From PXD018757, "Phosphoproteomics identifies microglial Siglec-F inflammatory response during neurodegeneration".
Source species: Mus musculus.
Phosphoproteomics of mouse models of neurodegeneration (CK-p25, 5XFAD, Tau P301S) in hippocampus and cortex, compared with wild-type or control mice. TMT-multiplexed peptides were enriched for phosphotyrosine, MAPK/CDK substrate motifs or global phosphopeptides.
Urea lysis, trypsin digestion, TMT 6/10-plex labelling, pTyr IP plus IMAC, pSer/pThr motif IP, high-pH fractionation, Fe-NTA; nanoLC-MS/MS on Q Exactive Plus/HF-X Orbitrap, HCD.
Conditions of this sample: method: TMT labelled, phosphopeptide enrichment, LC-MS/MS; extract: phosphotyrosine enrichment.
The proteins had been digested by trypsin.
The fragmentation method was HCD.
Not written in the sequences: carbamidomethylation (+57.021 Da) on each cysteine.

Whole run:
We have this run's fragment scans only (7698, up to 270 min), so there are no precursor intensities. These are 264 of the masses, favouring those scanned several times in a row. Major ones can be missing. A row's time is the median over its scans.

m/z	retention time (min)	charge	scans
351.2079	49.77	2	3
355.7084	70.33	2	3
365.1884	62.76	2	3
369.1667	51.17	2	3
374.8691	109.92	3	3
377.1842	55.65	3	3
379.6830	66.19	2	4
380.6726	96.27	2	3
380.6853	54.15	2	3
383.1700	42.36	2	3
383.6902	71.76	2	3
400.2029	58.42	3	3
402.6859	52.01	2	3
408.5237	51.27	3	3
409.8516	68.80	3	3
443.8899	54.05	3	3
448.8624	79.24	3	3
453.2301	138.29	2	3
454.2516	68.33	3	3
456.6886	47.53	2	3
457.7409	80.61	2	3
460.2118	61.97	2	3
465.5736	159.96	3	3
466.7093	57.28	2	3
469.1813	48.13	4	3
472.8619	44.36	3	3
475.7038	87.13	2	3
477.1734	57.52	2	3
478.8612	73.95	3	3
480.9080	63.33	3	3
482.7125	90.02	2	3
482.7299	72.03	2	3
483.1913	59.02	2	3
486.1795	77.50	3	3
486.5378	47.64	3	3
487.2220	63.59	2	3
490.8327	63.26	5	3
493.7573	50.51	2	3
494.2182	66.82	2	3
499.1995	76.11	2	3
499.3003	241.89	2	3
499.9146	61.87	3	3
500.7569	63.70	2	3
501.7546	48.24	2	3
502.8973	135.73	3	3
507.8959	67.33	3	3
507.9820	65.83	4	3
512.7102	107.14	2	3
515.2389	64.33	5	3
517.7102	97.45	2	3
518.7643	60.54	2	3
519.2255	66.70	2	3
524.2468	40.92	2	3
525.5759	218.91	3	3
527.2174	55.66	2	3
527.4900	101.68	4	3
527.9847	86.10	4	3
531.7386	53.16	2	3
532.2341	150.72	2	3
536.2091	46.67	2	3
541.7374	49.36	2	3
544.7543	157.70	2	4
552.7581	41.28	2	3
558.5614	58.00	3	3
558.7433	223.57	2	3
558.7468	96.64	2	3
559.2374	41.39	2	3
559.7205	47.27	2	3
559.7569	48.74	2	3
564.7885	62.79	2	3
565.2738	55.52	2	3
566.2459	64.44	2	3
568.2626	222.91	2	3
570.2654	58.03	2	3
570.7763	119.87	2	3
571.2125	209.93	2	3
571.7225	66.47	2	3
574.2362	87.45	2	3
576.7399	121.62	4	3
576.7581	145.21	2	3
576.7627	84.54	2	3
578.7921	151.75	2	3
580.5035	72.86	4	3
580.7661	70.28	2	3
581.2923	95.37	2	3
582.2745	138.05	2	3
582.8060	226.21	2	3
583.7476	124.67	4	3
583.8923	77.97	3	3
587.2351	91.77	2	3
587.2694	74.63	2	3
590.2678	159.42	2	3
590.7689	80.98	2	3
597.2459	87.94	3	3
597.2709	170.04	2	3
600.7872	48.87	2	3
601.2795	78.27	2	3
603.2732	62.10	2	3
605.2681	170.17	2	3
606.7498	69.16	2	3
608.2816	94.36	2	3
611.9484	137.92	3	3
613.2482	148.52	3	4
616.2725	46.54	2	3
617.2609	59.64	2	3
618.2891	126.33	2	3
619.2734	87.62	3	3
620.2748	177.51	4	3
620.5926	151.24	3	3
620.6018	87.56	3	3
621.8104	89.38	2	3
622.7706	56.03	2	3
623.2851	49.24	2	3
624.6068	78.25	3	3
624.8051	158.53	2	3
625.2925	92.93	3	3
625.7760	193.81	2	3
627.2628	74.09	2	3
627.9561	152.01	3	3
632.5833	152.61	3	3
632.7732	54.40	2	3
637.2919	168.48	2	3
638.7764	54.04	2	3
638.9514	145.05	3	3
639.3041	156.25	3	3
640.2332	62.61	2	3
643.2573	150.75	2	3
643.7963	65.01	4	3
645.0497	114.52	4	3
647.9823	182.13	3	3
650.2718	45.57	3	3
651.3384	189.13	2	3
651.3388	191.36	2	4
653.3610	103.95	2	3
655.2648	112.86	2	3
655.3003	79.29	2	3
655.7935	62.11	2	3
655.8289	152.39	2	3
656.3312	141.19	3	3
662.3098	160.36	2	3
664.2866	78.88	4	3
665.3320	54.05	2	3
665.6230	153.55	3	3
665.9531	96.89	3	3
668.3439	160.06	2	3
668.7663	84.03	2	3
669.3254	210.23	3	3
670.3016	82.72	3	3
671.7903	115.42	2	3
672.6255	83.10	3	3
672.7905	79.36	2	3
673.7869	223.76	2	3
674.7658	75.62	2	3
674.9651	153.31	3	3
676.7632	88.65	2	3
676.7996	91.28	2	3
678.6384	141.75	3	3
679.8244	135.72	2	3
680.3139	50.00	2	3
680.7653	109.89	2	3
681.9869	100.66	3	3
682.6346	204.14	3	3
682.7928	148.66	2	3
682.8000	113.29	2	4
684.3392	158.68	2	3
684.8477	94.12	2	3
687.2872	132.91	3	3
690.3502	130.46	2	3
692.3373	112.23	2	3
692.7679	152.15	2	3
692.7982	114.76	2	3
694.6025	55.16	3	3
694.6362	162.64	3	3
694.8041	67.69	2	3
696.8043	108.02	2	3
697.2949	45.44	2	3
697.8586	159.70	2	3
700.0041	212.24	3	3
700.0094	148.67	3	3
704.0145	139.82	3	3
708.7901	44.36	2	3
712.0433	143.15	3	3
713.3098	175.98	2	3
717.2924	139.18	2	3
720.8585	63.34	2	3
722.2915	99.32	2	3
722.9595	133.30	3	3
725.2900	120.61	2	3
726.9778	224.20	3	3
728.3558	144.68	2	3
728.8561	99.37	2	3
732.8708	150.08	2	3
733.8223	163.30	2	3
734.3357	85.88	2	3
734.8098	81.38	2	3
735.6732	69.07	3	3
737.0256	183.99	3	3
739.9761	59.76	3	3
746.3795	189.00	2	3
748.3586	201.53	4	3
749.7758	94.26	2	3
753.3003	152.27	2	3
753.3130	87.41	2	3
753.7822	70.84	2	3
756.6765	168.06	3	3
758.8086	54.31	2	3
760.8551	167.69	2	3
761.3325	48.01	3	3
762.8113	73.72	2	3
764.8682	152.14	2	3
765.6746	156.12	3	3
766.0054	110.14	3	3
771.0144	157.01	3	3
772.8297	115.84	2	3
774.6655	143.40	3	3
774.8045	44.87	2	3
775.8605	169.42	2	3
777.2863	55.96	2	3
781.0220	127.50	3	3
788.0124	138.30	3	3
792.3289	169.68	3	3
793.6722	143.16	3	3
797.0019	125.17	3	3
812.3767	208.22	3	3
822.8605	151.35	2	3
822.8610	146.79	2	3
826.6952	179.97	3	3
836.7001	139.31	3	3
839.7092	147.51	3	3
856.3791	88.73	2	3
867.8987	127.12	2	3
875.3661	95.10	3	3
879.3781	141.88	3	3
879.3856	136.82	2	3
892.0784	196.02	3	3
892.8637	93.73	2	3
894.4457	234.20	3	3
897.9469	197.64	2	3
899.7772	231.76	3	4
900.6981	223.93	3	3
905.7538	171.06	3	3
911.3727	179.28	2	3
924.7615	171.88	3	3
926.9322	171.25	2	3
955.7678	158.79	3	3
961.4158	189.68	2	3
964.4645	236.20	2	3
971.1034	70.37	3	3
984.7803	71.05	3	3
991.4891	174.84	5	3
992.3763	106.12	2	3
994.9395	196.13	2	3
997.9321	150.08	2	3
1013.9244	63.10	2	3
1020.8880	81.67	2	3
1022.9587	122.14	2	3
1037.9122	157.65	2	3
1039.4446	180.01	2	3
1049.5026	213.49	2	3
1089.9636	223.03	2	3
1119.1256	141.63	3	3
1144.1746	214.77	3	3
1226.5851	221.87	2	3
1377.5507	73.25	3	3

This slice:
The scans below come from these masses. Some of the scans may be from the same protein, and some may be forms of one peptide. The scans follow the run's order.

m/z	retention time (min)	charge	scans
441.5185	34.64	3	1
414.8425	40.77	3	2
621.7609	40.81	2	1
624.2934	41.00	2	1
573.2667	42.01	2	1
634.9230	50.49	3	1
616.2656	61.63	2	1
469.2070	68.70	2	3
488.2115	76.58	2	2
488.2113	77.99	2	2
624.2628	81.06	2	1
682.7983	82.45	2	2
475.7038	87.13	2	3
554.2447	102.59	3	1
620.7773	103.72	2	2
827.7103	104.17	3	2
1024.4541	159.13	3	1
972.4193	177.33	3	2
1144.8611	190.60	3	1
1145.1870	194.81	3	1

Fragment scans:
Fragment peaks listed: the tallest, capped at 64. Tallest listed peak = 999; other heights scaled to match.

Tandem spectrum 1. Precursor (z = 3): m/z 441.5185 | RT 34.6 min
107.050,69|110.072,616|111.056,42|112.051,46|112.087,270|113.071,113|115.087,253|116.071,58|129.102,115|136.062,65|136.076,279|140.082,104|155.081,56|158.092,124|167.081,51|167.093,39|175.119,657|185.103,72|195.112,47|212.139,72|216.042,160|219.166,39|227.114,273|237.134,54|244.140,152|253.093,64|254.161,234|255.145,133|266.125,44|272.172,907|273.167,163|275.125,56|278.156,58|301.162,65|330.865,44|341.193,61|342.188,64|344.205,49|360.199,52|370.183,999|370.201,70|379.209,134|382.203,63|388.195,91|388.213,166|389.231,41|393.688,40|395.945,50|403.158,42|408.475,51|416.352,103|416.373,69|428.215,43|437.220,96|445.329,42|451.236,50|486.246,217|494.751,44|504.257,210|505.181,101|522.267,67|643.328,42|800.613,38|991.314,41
Explained peaks: 175.119 y1+ +R, 272.172 y2+ +P, 244.140 b2+ +SR, 301.162 b3+ +G, 158.092 y1-NH3+, 254.161 y2-H2O+, 255.145 y2-NH3+, 341.193 y3-H3PO4+, 504.257 y4-H3PO4+, 379.209 y6-H3PO4++, 227.114 b2-NH3+, 370.183 b4-H3PO4+, 273.167 a3+, 112.087 immonium R-NH3, 136.076 immonium Y
Possible sequences:
  SRGS[Phospho]PRYS[Phospho]PR, firm, 98%
Protein: Serine/arginine-rich splicing factor 1 (Srsf1, Q6PDM2)

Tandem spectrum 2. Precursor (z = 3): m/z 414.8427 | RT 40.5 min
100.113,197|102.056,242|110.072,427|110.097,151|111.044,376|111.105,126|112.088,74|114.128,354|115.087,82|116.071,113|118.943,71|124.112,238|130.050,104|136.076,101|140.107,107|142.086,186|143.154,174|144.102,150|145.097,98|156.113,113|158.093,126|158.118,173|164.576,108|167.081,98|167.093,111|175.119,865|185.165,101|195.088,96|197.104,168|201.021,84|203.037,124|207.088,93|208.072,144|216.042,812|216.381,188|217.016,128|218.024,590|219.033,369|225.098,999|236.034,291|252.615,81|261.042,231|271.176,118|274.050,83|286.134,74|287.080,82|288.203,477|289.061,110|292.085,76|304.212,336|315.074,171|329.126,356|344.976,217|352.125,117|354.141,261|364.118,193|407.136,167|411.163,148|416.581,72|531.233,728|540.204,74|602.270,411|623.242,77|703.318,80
Explained peaks: 175.119 y1+ +R, 288.203 y2+ +I, 531.233 y3+ +Y[Phospho], 602.270 y4+ +A, 703.318 y5+ +T, 225.098 b2+ +SH, 354.141 b3+ +E, 411.163 b4+ +G, 540.204 b5+ +E, 158.093 y1-NH3+, 271.176 y2-NH3+, 207.088 b2-H2O+, 623.242 b6-H2O+, 197.104 a2+, 102.056 immonium E, 110.072 immonium H, 112.088 immonium R-NH3, 136.076 immonium Y, 216.042 immonium Y(ph)
Possible sequences:
  SHEGETAY[Phospho]IR, firm, 99%
Protein: Serine/arginine-rich splicing factor 1 (Srsf1, Q6PDM2)

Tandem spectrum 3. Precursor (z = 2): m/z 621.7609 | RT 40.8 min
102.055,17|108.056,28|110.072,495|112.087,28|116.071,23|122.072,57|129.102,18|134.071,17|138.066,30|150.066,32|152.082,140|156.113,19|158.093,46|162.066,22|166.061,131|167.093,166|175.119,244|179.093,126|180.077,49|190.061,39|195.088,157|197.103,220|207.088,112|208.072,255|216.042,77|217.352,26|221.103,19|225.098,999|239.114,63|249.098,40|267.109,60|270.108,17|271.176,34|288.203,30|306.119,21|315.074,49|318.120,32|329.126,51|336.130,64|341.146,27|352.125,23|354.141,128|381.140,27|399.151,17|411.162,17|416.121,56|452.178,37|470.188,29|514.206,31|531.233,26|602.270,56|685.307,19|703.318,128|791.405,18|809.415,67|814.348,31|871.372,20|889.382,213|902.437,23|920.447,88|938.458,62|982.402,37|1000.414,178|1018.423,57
Same neutral mass as scan 2, at another charge and at about the same time. Recurring here: that scan's b2+, b3+, b4+, y1+, y2+, y3+, y4+ and y5+.
Explained peaks: 175.119 y1+ +R, 288.203 y2+ +I, 531.233 y3+ +Y[Phospho], 602.270 y4+ +A, 703.318 y5+ +T, 889.382 y7+ +GE, 1018.423 y8+ +E, 225.098 b2+ +SH, 354.141 b3+ +E, 411.162 b4+ +G, 158.093 y1-NH3+, 271.176 y2-NH3+, 514.206 y3-NH3+, 685.307 y5-H2O+, 814.348 y6-H2O+, 871.372 y7-H2O+, 1000.414 y8-H2O+, 207.088 b2-H2O+, 336.130 b3-H2O+, 197.103 a2+, 239.114 int. HE-CO, 249.098 int. HE-H2O, 267.109 int. HE, 315.074 int. AY[Phospho], 416.121 int. TAY[Phospho], 102.055 immonium E, 110.072 immonium H, 112.087 immonium R-NH3, 216.042 immonium Y(ph)
Possible sequences:
  SHEGETAY[Phospho]IR, firm, 99%
Protein: Serine/arginine-rich splicing factor 1 (Srsf1, Q6PDM2)

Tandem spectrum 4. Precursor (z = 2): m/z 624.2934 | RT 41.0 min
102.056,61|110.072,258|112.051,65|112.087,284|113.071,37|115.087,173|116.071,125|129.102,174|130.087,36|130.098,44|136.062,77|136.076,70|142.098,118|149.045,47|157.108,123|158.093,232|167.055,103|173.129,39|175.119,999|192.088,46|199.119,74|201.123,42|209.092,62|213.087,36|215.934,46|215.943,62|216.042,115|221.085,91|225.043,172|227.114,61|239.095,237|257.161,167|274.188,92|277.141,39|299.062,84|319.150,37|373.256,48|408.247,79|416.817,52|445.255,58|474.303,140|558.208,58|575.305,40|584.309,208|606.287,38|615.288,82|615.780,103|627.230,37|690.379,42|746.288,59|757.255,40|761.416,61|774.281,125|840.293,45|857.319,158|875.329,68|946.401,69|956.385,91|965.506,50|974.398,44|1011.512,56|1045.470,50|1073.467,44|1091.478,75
Explained peaks: 175.119 y1+ +R, 274.188 y2+ +V, 373.256 y3+ +V, 474.303 y4+ +T, 690.379 y6+ +SE, 761.416 y7+ +A, 1091.478 y9+ +SY[Phospho], 558.208 b4+, 774.281 b6+ +SE, 875.329 b7+ +T, 974.398 b8+ +V, 1073.467 b9+ +V, 157.108 y1-H2O+, 158.093 y1-NH3+, 257.161 y2-NH3+, 227.114 b2-NH3+, 627.230 b5-H2O+, 757.255 b6-NH3+, 857.319 b7-H2O+, 956.385 b8-H2O+, 746.288 a6+, 946.401 a8+, 1045.470 a9+, 575.305 precursor-H3PO4++, 615.288 precursor-H2O++, 615.780 precursor-NH3++, 173.129 int. TV-CO, 201.123 int. TV, 102.056 immonium E, 112.087 immonium R-NH3, 136.076 immonium Y, 216.042 immonium Y(ph)
Possible sequences:
  RSY[Phospho]ASETVVR, firm, 99%
Protein: Glial fibrillary acidic protein (Gfap, P03995)

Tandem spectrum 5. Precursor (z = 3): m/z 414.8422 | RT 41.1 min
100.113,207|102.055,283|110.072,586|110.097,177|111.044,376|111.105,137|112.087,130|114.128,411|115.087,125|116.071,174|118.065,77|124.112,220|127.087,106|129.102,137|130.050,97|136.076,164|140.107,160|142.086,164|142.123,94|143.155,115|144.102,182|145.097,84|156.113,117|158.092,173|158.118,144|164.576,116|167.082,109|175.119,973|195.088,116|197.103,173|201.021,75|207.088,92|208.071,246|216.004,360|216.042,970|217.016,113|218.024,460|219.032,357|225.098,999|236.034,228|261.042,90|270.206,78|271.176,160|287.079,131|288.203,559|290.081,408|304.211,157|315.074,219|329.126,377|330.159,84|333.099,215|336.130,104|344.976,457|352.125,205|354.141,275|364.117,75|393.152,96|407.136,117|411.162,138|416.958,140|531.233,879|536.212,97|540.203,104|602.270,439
The same precursor as scan 2. Recurring here: scan 2's b2+, b3+, b4+, b5+, y1+, y2+, y3+ and y4+.
Explained peaks: 175.119 y1+ +R, 288.203 y2+ +I, 531.233 y3+ +Y[Phospho], 602.270 y4+ +A, 225.098 b2+ +SH, 354.141 b3+ +E, 411.162 b4+ +G, 540.203 b5+ +E, 158.092 y1-NH3+, 271.176 y2-NH3+, 207.088 b2-H2O+, 336.130 b3-H2O+, 393.152 b4-H2O+, 197.103 a2+, 102.055 immonium E, 110.072 immonium H, 112.087 immonium R-NH3, 136.076 immonium Y, 216.042 immonium Y(ph)
Possible sequences:
  SHEGETAY[Phospho]IR, firm, 99%
Protein: Serine/arginine-rich splicing factor 1 (Srsf1, Q6PDM2)

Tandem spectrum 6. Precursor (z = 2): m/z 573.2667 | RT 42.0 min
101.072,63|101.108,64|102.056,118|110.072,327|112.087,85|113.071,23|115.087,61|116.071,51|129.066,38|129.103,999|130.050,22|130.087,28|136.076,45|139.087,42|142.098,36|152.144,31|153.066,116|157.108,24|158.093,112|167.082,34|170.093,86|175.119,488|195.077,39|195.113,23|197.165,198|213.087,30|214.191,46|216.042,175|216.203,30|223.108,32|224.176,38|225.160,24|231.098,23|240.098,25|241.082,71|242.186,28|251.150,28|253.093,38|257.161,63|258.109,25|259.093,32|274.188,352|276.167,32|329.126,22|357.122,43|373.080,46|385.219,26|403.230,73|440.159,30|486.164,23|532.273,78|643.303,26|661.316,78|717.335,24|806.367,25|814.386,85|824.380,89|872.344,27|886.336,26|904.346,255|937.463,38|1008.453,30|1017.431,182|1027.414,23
Explained peaks: 175.119 y1+ +R, 274.188 y2+ +V, 403.230 y3+ +E, 532.273 y4+ +E, 661.316 y5+ +E, 904.346 y6+ +Y[Phospho], 1017.431 y7+ +I, 242.186 b2+ +KI, 872.344 b6+, 157.108 y1-H2O+, 158.093 y1-NH3+, 257.161 y2-NH3+, 385.219 y3-H2O+, 643.303 y5-H2O+, 886.336 y6-H2O+, 224.176 b2-H2O+, 225.160 b2-NH3+, 101.108 a1+, 214.191 a2+, 486.164 int. IY[Phospho]E, 102.056 immonium E, 112.087 immonium R-NH3, 136.076 immonium Y, 216.042 immonium Y(ph)
Possible sequences:
  KIY[Phospho]EEEVR, firm, 99%
Protein: Glial fibrillary acidic protein (Gfap, P03995)

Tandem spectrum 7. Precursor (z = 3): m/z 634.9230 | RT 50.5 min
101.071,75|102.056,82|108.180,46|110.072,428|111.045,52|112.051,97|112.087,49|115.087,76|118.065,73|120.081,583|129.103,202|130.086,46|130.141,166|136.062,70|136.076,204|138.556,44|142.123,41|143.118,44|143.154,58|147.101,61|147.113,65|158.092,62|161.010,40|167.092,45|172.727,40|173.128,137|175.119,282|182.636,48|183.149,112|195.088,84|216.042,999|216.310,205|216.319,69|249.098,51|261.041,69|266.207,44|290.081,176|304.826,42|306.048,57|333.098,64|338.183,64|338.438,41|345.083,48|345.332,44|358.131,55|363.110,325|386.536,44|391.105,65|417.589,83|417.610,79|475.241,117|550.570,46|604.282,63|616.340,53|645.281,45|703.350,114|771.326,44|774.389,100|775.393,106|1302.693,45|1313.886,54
Explained peaks: 175.119 y1+ +R, 338.183 y2+ +Y, 475.241 y3+ +H, 604.282 y4+ +E, 703.350 y5+ +V, 774.389 y6+ +A, 391.105 b2+ +Y[Phospho]F, 158.092 y1-NH3+, 216.042 a1+, 363.110 a2+, 102.056 immonium E, 110.072 immonium H, 112.087 immonium R-NH3, 120.081 immonium F, 136.076 immonium Y
Possible sequences:
  Y[Phospho]FDGSGGNNHAVEHYR, good, 85%
  YFDGS[Phospho]GGNNHAVEHYR, speculative, 5%
Protein: Ubiquitin carboxyl-terminal hydrolase 5 (Usp5, P56399)

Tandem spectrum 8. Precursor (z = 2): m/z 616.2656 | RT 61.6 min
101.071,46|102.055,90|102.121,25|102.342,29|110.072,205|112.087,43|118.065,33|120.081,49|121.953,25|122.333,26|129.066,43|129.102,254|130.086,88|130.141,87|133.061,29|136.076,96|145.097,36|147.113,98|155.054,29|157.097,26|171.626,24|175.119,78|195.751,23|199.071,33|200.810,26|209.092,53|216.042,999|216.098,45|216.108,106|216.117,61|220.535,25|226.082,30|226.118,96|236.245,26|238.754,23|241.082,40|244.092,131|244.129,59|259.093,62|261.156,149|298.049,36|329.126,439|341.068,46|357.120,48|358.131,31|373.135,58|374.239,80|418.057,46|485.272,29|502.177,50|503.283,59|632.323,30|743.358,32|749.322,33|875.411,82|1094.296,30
Explained peaks: 147.113 y1+ +K, 261.156 y2+ +N, 374.239 y3+ +L, 503.283 y4+ +E, 632.323 y5+ +E, 875.411 y7+ +DQ, 357.120 b2+ +Y[Phospho]I, 129.102 y1-H2O+, 130.086 y1-NH3+, 244.129 y2-NH3+, 485.272 y4-H2O+, 743.358 y6-NH3+, 216.042 a1+, 329.126 a2+, 216.098 int. DQ-CO, 241.082 int. EE-H2O, 244.092 int. DQ, 259.093 int. EE, 373.135 int. DQE, 502.177 int. DQEE, 101.071 immonium Q, 102.055 immonium E, 136.076 immonium Y
Possible sequences:
  Y[Phospho]IDQEELNK, firm, 99%
Protein: Heat shock protein HSP 90-beta (Hsp90ab1, P11499) (or a close relative)

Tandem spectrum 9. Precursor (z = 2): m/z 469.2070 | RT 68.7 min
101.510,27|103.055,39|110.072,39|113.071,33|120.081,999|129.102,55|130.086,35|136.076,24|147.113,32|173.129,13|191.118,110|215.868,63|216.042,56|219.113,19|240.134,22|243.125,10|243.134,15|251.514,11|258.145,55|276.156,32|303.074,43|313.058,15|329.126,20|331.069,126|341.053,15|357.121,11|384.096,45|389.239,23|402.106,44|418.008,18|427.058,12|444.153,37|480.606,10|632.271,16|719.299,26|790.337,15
Explained peaks: 147.113 y1+ +K, 276.156 y2+ +E, 389.239 y3+ +I, 632.271 y4+ +Y[Phospho], 719.299 y5+ +S, 790.337 y6+ +A, 219.113 b2+ +FA, 129.102 y1-H2O+, 130.086 y1-NH3+, 258.145 y2-H2O+, 191.118 a2+, 243.134 int. IE, 303.074 int. SY[Phospho]-CO, 313.058 int. SY[Phospho]-H2O, 329.126 int. Y[Phospho]I-CO, 331.069 int. SY[Phospho], 357.121 int. Y[Phospho]I, 384.096 int. ASY[Phospho]-H2O, 402.106 int. ASY[Phospho], 444.153 int. SY[Phospho]I, 120.081 immonium F, 136.076 immonium Y, 216.042 immonium Y(ph)
Possible sequences:
  FASY[Phospho]IEK, firm, 99%
Protein: Glial fibrillary acidic protein (Gfap, P03995)

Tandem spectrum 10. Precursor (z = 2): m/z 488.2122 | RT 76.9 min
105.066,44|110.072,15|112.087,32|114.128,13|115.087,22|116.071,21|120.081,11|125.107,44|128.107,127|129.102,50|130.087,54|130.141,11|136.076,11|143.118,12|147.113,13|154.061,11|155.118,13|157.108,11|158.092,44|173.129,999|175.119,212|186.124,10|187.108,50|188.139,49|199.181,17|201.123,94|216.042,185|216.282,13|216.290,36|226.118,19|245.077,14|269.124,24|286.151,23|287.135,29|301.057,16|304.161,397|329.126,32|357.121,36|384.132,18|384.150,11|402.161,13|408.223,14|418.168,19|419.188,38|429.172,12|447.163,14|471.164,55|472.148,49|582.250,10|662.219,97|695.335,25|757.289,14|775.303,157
Explained peaks: 175.119 y1+ +R, 304.161 y2+ +E, 419.188 y3+ +D, 662.219 y4+ +Y[Phospho], 775.303 y5+ +L, 201.123 b2+ +SI, 157.108 y1-H2O+, 158.092 y1-NH3+, 286.151 y2-H2O+, 287.135 y2-NH3+, 402.161 y3-NH3+, 757.289 y5-H2O+, 173.129 a2+, 245.077 int. DE, 329.126 int. LY[Phospho]-CO, 357.121 int. LY[Phospho], 472.148 int. LY[Phospho]D, 112.087 immonium R-NH3, 136.076 immonium Y, 216.042 immonium Y(ph)
Possible sequences:
  SILY[Phospho]DER, firm, 99%
Protein: Proteasome subunit alpha type-2 (Psma2, P49722)

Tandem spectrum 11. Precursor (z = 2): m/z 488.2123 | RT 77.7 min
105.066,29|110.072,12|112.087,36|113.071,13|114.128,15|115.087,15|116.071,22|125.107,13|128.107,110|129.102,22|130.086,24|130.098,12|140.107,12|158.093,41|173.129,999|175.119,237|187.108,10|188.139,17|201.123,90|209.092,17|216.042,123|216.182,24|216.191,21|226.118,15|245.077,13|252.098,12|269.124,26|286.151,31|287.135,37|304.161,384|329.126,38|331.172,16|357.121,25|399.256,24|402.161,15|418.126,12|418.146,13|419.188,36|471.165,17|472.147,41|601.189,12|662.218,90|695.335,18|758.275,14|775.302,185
The same precursor as scan 10. Shared peaks include scan 10's b2+, y1+, y2+, y3+, y4+ and y5+.
Explained peaks: 175.119 y1+ +R, 304.161 y2+ +E, 419.188 y3+ +D, 662.218 y4+ +Y[Phospho], 775.302 y5+ +L, 201.123 b2+ +SI, 158.093 y1-NH3+, 286.151 y2-H2O+, 287.135 y2-NH3+, 402.161 y3-NH3+, 758.275 y5-NH3+, 173.129 a2+, 245.077 int. DE, 329.126 int. LY[Phospho]-CO, 357.121 int. LY[Phospho], 472.147 int. LY[Phospho]D, 601.189 int. LY[Phospho]DE, 112.087 immonium R-NH3, 216.042 immonium Y(ph)
Possible sequences:
  SILY[Phospho]DER, firm, 99%
Protein: Proteasome subunit alpha type-2 (Psma2, P49722)

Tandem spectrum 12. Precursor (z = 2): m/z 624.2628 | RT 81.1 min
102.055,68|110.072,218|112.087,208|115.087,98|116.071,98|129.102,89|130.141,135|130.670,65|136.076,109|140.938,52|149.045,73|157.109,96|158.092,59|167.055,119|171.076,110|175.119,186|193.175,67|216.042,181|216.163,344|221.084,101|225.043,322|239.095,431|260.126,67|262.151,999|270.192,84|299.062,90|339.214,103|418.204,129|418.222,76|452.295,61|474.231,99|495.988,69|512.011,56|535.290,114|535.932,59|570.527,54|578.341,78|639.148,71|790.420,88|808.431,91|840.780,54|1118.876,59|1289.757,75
Explained peaks: 175.119 y1+ +R, 262.151 y2+ +S, 474.231 y4+ +PD, 270.192 b2+ +RL, 157.109 y1-H2O+, 158.092 y1-NH3+, 339.214 b3-H3PO4+, 452.295 b4-H3PO4+, 112.087 immonium R-NH3
Possible sequences:
  RLS[Phospho]LGS[Phospho]PDSR, firm, 99%
Protein: Probable G-protein coupled receptor 162 (Gpr162, Q3UN16)

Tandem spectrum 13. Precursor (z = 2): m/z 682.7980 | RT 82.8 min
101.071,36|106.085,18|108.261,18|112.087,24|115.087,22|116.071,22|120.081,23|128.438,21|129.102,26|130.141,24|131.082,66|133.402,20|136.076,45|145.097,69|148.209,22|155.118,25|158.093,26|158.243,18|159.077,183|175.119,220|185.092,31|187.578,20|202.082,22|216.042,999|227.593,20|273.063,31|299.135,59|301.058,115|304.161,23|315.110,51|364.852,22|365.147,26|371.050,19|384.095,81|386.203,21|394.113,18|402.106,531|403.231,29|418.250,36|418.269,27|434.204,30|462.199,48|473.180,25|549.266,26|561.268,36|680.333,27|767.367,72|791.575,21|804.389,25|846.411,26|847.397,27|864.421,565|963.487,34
Explained peaks: 175.119 y1+ +R, 304.161 y2+ +E, 403.231 y3+ +V, 680.333 y5+ +NY, 767.367 y6+ +S, 864.421 y7+ +P, 963.487 y8+ +V, 159.077 b2+ +TG, 402.106 b3+ +Y[Phospho], 158.093 y1-NH3+, 386.203 y3-NH3+, 549.266 y4-NH3+, 846.411 y7-H2O+, 847.397 y7-NH3+, 384.095 b3-H2O+, 131.082 a2+, 185.092 int. PS, 202.082 int. SN, 273.063 int. GY[Phospho]-CO, 299.135 int. PSN, 301.058 int. GY[Phospho], 365.147 int. SNY, 462.199 int. PSNY, 561.268 int. PSNYV, 112.087 immonium R-NH3, 136.076 immonium Y, 216.042 immonium Y(ph)
Possible sequences:
  TGY[Phospho]VPSNYVER, firm, 99%
Protein: Cytoplasmic protein NCK2 (Nck2, O55033)

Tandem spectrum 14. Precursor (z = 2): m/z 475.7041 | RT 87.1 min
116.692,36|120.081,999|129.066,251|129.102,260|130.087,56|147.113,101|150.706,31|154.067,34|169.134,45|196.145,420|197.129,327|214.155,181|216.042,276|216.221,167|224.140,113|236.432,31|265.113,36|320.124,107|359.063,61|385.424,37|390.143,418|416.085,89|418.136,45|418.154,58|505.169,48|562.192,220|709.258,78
Explained peaks: 147.113 y1+ +K, 390.143 y2+ +Y[Phospho], 505.169 y3+ +D, 562.192 y4+ +G, 709.258 y5+ +F, 129.102 y1-H2O+, 130.087 y1-NH3+, 224.140 b2-H2O+, 214.155 a2+, 320.124 int. FGD, 359.063 int. DY[Phospho], 416.085 int. GDY[Phospho], 120.081 immonium F, 216.042 immonium Y(ph)
Possible sequences:
  QIFGDY[Phospho]K, firm, 99%
Protein: Myelin proteolipid protein (Plp1, P60202)

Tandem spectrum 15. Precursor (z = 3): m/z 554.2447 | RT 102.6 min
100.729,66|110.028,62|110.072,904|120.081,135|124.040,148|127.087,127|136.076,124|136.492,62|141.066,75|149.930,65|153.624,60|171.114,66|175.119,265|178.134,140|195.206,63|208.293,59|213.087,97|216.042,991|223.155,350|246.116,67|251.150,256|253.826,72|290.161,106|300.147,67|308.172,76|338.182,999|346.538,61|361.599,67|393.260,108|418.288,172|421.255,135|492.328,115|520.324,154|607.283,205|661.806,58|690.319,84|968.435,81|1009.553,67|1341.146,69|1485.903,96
Explained peaks: 175.119 y1+ +R, 338.182 y2+ +Y, 607.283 y5+ +GPD, 251.150 b2+ +HI, 308.172 b3+ +G, 421.255 b4+ +L, 520.324 b5+ +V, 690.319 y6-CH4SO+, 290.161 b3-H2O+, 223.155 a2+, 393.260 a4+, 492.328 a5+, 171.114 int. IG, 213.087 int. PD, 110.072 immonium H, 136.076 immonium Y, 216.042 immonium Y(ph)
Possible sequences:
  HIGLVY[Phospho]SGM[Oxidation]GPDYR, fair, 70%
  HIGLVYS[Phospho]GM[Oxidation]GPDYR, speculative, 30%
Protein: Proteasome subunit alpha type-2 (Psma2, P49722)

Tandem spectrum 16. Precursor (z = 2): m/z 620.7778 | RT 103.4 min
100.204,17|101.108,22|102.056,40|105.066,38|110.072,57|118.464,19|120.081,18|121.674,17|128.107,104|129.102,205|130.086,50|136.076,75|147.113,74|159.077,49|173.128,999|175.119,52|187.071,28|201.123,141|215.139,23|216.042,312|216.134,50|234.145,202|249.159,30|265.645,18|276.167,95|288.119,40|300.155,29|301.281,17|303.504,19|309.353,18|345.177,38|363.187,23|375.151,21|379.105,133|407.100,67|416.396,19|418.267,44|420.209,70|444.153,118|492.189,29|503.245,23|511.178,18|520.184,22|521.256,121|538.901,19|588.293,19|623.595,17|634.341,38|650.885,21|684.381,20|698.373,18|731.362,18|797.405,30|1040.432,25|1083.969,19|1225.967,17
Explained peaks: 147.113 y1+ +K, 234.145 y2+ +S, 363.187 y3+ +E, 420.209 y4+ +G, 521.256 y5+ +T, 634.341 y6+ +I, 797.405 y7+ +Y, 1040.432 y8+ +Y[Phospho], 201.123 b2+ +SI, 444.153 b3+ +Y[Phospho], 129.102 y1-H2O+, 130.086 y1-NH3+, 216.134 y2-H2O+, 345.177 y3-H2O+, 503.245 y5-H2O+, 173.128 a2+, 159.077 int. TG, 187.071 int. GE, 215.139 int. IT, 288.119 int. TGE, 375.151 int. TGES, 379.105 int. Y[Phospho]Y-CO, 407.100 int. Y[Phospho]Y, 520.184 int. IY[Phospho]Y, 101.108 immonium K, 102.056 immonium E, 136.076 immonium Y, 216.042 immonium Y(ph)
Possible sequences:
  SIY[Phospho]YITGESK, firm, 99%
Protein: Heat shock protein HSP 90-beta (Hsp90ab1, P11499)

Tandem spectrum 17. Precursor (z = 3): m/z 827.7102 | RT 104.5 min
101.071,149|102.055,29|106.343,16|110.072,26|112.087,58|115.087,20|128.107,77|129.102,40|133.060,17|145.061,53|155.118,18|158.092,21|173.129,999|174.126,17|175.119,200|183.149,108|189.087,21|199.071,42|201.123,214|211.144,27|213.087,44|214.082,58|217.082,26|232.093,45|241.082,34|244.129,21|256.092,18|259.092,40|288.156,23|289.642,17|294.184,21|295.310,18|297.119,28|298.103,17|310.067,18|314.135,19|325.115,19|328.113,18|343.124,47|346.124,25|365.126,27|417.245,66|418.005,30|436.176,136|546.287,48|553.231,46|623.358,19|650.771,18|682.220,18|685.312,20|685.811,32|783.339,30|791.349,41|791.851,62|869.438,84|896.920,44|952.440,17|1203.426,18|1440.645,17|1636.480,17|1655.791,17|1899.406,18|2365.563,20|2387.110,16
Explained peaks: 175.119 y1+ +R, 417.245 y3+ +LE, 546.287 y4+ +E, 869.438 y7+ +PPE, 685.312 y10++ +TY[Phospho]R, 791.349 y12++ +PD, 201.123 b2+ +TV, 288.156 b3+ +S, 158.092 y1-NH3+, 173.129 a2+, 145.061 int. SG, 183.149 int. PL-CO, 189.087 int. SE-CO, 199.071 int. SE-H2O, 211.144 int. PL, 213.087 int. PD, 214.082 int. SGS-H2O, 217.082 int. SE, 232.093 int. SGS, 241.082 int. EE-H2O, 244.129 int. VSG, 259.092 int. EE, 314.135 int. PDT, 328.113 int. SEE-H2O, 346.124 int. SEE, 102.055 immonium E, 112.087 immonium R-NH3, 685.811 y10++ isotope, 791.851 y12++ isotope
Possible sequences:
  TVSGSEEPLPDTY[Phospho]RPPEELER, fair, 80%
  TVSGSEEPLPDT[Phospho]YRPPEELER, speculative, 10%
Protein: Opalin (Opalin, Q7M750)

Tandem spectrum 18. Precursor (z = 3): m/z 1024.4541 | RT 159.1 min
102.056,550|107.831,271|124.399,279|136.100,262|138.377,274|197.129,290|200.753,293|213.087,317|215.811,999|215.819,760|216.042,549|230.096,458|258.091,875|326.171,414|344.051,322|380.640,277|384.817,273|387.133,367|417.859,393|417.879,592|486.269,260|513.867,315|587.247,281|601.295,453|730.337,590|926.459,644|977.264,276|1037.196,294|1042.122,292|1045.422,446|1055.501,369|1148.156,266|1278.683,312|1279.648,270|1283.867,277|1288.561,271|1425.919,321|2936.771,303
Explained peaks: 1045.422 y8+, 486.269 b4+, 601.295 b5+ +D, 730.337 b6+ +E, 926.459 b8+ +PV, 1055.501 b9+ +E, 102.056 immonium E, 216.042 immonium Y(ph)
Possible sequences:
  RTIDDEPVEETEIPCEISELY[Phospho]DNPK, good, 90%
Protein: Opalin (Opalin, Q7M750)

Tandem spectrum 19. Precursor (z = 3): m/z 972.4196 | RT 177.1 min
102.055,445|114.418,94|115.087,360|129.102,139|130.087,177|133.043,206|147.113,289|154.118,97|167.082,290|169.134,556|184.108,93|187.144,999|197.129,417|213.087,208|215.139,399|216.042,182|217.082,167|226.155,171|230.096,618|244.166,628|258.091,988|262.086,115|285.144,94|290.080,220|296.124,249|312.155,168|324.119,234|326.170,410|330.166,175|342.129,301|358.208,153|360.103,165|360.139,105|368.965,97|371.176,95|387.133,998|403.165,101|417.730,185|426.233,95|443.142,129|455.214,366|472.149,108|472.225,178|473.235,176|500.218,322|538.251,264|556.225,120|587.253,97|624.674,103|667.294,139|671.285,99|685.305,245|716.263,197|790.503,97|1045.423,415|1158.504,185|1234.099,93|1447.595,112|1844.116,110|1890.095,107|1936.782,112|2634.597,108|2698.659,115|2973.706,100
Explained peaks: 147.113 y1+ +K, 244.166 y2+ +P, 358.208 y3+ +N, 473.235 y4+ +D, 716.263 y5+ +Y[Phospho], 1045.423 y8+ +SEL, 1158.504 y9+ +I, 215.139 b2+ +TI, 330.166 b3+ +D, 671.285 b6+ +DEP, 129.102 y1-H2O+, 130.087 y1-NH3+, 226.155 y2-H2O+, 197.129 b2-H2O+, 312.155 b3-H2O+, 556.225 b5-H2O+, 187.144 a2+, 324.119 int. DEP-H2O, 326.170 int. EPV, 342.129 int. DEP, 360.103 int. DDE, 360.139 int. EET, 371.176 int. IPC, 387.133 int. PCE, 403.165 int. CEI, 455.214 int. EPVE, 472.149 int. LY[Phospho]D, 500.218 int. EIPC, 587.253 int. PCEIS, 685.305 int. PVEETE, 102.055 immonium E, 133.043 immonium C(cam), 216.042 immonium Y(ph)
Possible sequences:
  TIDDEPVEETEIPCEISELY[Phospho]DNPK, good, 90%
Protein: Opalin (Opalin, Q7M750)

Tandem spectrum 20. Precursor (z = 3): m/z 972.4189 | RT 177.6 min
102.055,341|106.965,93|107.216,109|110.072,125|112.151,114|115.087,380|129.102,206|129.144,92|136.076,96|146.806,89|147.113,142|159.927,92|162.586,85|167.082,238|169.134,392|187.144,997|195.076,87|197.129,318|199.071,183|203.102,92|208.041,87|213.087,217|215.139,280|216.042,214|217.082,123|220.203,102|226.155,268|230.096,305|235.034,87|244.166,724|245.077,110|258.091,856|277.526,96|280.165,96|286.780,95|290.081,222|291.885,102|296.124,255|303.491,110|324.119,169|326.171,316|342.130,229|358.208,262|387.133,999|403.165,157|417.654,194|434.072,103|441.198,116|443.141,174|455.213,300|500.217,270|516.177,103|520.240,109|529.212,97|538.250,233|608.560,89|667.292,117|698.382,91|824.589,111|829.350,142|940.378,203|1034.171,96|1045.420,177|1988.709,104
Same precursor as scan 19. Shared peaks include that scan's b2+, y1+, y2+, y3+ and y8+.
Explained peaks: 147.113 y1+ +K, 244.166 y2+ +P, 358.208 y3+ +N, 829.350 y6+ +LY[Phospho]D, 1045.420 y8+ +SE, 215.139 b2+ +TI, 129.102 y1-H2O+, 226.155 y2-H2O+, 940.378 y7-H2O+, 197.129 b2-H2O+, 187.144 a2+, 324.119 int. DEP-H2O, 326.171 int. EPV, 342.130 int. DEP, 387.133 int. PCE, 403.165 int. CEI, 441.198 int. DEPV, 455.213 int. EPVE, 500.217 int. EIPC, 102.055 immonium E, 136.076 immonium Y, 216.042 immonium Y(ph)
Possible sequences:
  TIDDEPVEETEIPCEISELY[Phospho]DNPK, good, 90%
Protein: Opalin (Opalin, Q7M750)

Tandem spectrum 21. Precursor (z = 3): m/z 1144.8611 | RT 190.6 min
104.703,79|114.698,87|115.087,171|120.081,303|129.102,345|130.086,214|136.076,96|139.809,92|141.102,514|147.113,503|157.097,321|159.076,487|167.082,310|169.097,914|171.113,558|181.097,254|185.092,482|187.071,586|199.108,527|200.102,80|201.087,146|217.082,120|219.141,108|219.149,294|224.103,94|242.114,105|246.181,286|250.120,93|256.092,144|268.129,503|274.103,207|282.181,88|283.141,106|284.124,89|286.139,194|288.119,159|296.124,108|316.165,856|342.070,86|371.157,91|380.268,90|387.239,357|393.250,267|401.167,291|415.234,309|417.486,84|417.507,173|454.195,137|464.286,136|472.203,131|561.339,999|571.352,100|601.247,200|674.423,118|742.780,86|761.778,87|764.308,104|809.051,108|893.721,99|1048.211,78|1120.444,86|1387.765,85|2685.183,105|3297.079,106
Explained peaks: 147.113 y1+ +K, 246.181 y2+ +V, 393.250 y3+ +F, 464.286 y4+ +A, 561.339 y5+ +P, 674.423 y6+ +I, 187.071 b2+ +DA, 274.103 b3+ +S, 371.157 b4+ +P, 472.203 b5+ +T, 129.102 y1-H2O+, 130.086 y1-NH3+, 256.092 b3-H2O+, 454.195 b5-H2O+, 159.076 a2+, 268.129 int. SPT-H2O, 282.181 int. IPA, 283.141 int. PAN, 286.139 int. SPT, 288.119 int. TDA, 316.165 int. PAF, 401.167 int. PSTD, 415.234 int. PAFV, 601.247 int. PSTDAE, 120.081 immonium F, 136.076 immonium Y
Possible sequences:
  DASPTPSTDAEYPANGSGADRIY[Phospho]DLNIPAFVK, tentative, 40%
  DASPTPSTDAEY[Phospho]PANGSGADRIYDLNIPAFVK, speculative, 30%
  DASPTPSTDAEYPANGS[Phospho]GADRIYDLNIPAFVK, speculative, 10%
Protein: Cytoplasmic protein NCK2 (Nck2, O55033)

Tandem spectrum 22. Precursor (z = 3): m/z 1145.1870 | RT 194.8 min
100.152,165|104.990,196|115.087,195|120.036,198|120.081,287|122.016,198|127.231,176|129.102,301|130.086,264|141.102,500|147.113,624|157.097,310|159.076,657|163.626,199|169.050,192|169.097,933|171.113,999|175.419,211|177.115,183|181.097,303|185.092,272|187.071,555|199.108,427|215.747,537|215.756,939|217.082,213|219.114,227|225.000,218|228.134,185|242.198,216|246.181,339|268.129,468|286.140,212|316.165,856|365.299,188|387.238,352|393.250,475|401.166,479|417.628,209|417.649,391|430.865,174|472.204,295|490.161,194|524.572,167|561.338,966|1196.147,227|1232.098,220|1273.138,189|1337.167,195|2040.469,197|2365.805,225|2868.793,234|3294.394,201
Explained peaks: 147.113 y1+ +K, 246.181 y2+ +V, 393.250 y3+ +F, 561.338 y5+ +PA, 187.071 b2+ +DA, 472.204 b5+ +SPT, 129.102 y1-H2O+, 130.086 y1-NH3+, 159.076 a2+, 268.129 int. SPT-H2O, 286.140 int. SPT, 316.165 int. PAF, 401.166 int. PSTD, 120.081 immonium F
Possible sequences:
  DASPTPSTDAEY[Phospho]PAN[Deamidated]GSGADRIYDLNIPAFVK, tentative, 45%
  DASPTPSTDAEY[Phospho]PANGSGADRIYDLN[Deamidated]IPAFVK, speculative, 10%
Protein: Cytoplasmic protein NCK2 (Nck2, O55033), if the peptide is right

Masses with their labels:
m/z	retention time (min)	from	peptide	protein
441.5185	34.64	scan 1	SRGS[Phospho]PRYS[Phospho]PR	Srsf1
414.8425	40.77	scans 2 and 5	SHEGETAY[Phospho]IR	Srsf1
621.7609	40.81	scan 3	SHEGETAY[Phospho]IR	Srsf1
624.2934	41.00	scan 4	RSY[Phospho]ASETVVR	Gfap
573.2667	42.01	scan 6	KIY[Phospho]EEEVR	Gfap
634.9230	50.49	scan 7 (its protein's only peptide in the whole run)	Y[Phospho]FDGSGGNNHAVEHYR (site uncertain)	Usp5 (rests on one peptide)
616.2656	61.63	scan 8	Y[Phospho]IDQEELNK	Hsp90ab1 (or a close relative)
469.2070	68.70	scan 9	FASY[Phospho]IEK	Gfap
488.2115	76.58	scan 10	SILY[Phospho]DER	Psma2
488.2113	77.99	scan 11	SILY[Phospho]DER	Psma2
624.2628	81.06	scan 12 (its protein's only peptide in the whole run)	RLS[Phospho]LGS[Phospho]PDSR	Gpr162 (rests on one peptide)
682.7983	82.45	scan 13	TGY[Phospho]VPSNYVER	Nck2
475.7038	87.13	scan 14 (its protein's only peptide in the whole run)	QIFGDY[Phospho]K	Plp1 (rests on one peptide)
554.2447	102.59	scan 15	HIGLVY[Phospho]SGM[Oxidation]GPDYR (site uncertain)	Psma2
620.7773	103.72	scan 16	SIY[Phospho]YITGESK	Hsp90ab1
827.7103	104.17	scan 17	TVSGSEEPLPDTY[Phospho]RPPEELER (site uncertain)	Opalin
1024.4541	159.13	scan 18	RTIDDEPVEETEIPCEISELY[Phospho]DNPK	Opalin
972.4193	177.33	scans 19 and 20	TIDDEPVEETEIPCEISELY[Phospho]DNPK	Opalin
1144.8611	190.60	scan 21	DASPTPSTDAEYPANGSGADRIY[Phospho]DLNIPAFVK (site uncertain)	Nck2
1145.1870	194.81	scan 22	DASPTPSTDAEY[Phospho]PAN[Deamidated]GSGADRIYDLNIPAFVK (only a guess)	Nck2, if the peptide is right

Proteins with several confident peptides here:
- Scans 1, 2, 3 and 5: 2 peptides of Serine/arginine-rich splicing factor 1 (Srsf1, Q6PDM2). These scans cover residues 182-191 and 231-240 of its 248 residues.
- Scans 4, 6 and 9: 3 peptides of Glial fibrillary acidic protein (Gfap, P03995). These scans cover residues 11-20, 77-83 and 199-206 of its 430 residues.
- Scans 8 and 16: 2 peptides of Heat shock protein HSP 90-beta (Hsp90ab1, P11499). These scans cover residues 276-284 and 482-491 of its 724 residues. 1 of the peptides could also come from a close relative.
- Scans 10, 11 and 15: 2 peptides of Proteasome subunit alpha type-2 (Psma2, P49722). These scans cover residues 54-60 and 71-84 of its 234 residues.
- Scans 13 and 21: 2 peptides of Cytoplasmic protein NCK2 (Nck2, O55033). These scans cover residues 48-58 and 88-119 of its 380 residues. Scan 22 may belong here too.
- Scans 17, 18, 19 and 20: 3 peptides of Opalin (Opalin, Q7M750). These scans cover residues 58-82 and 109-129 of its 143 residues.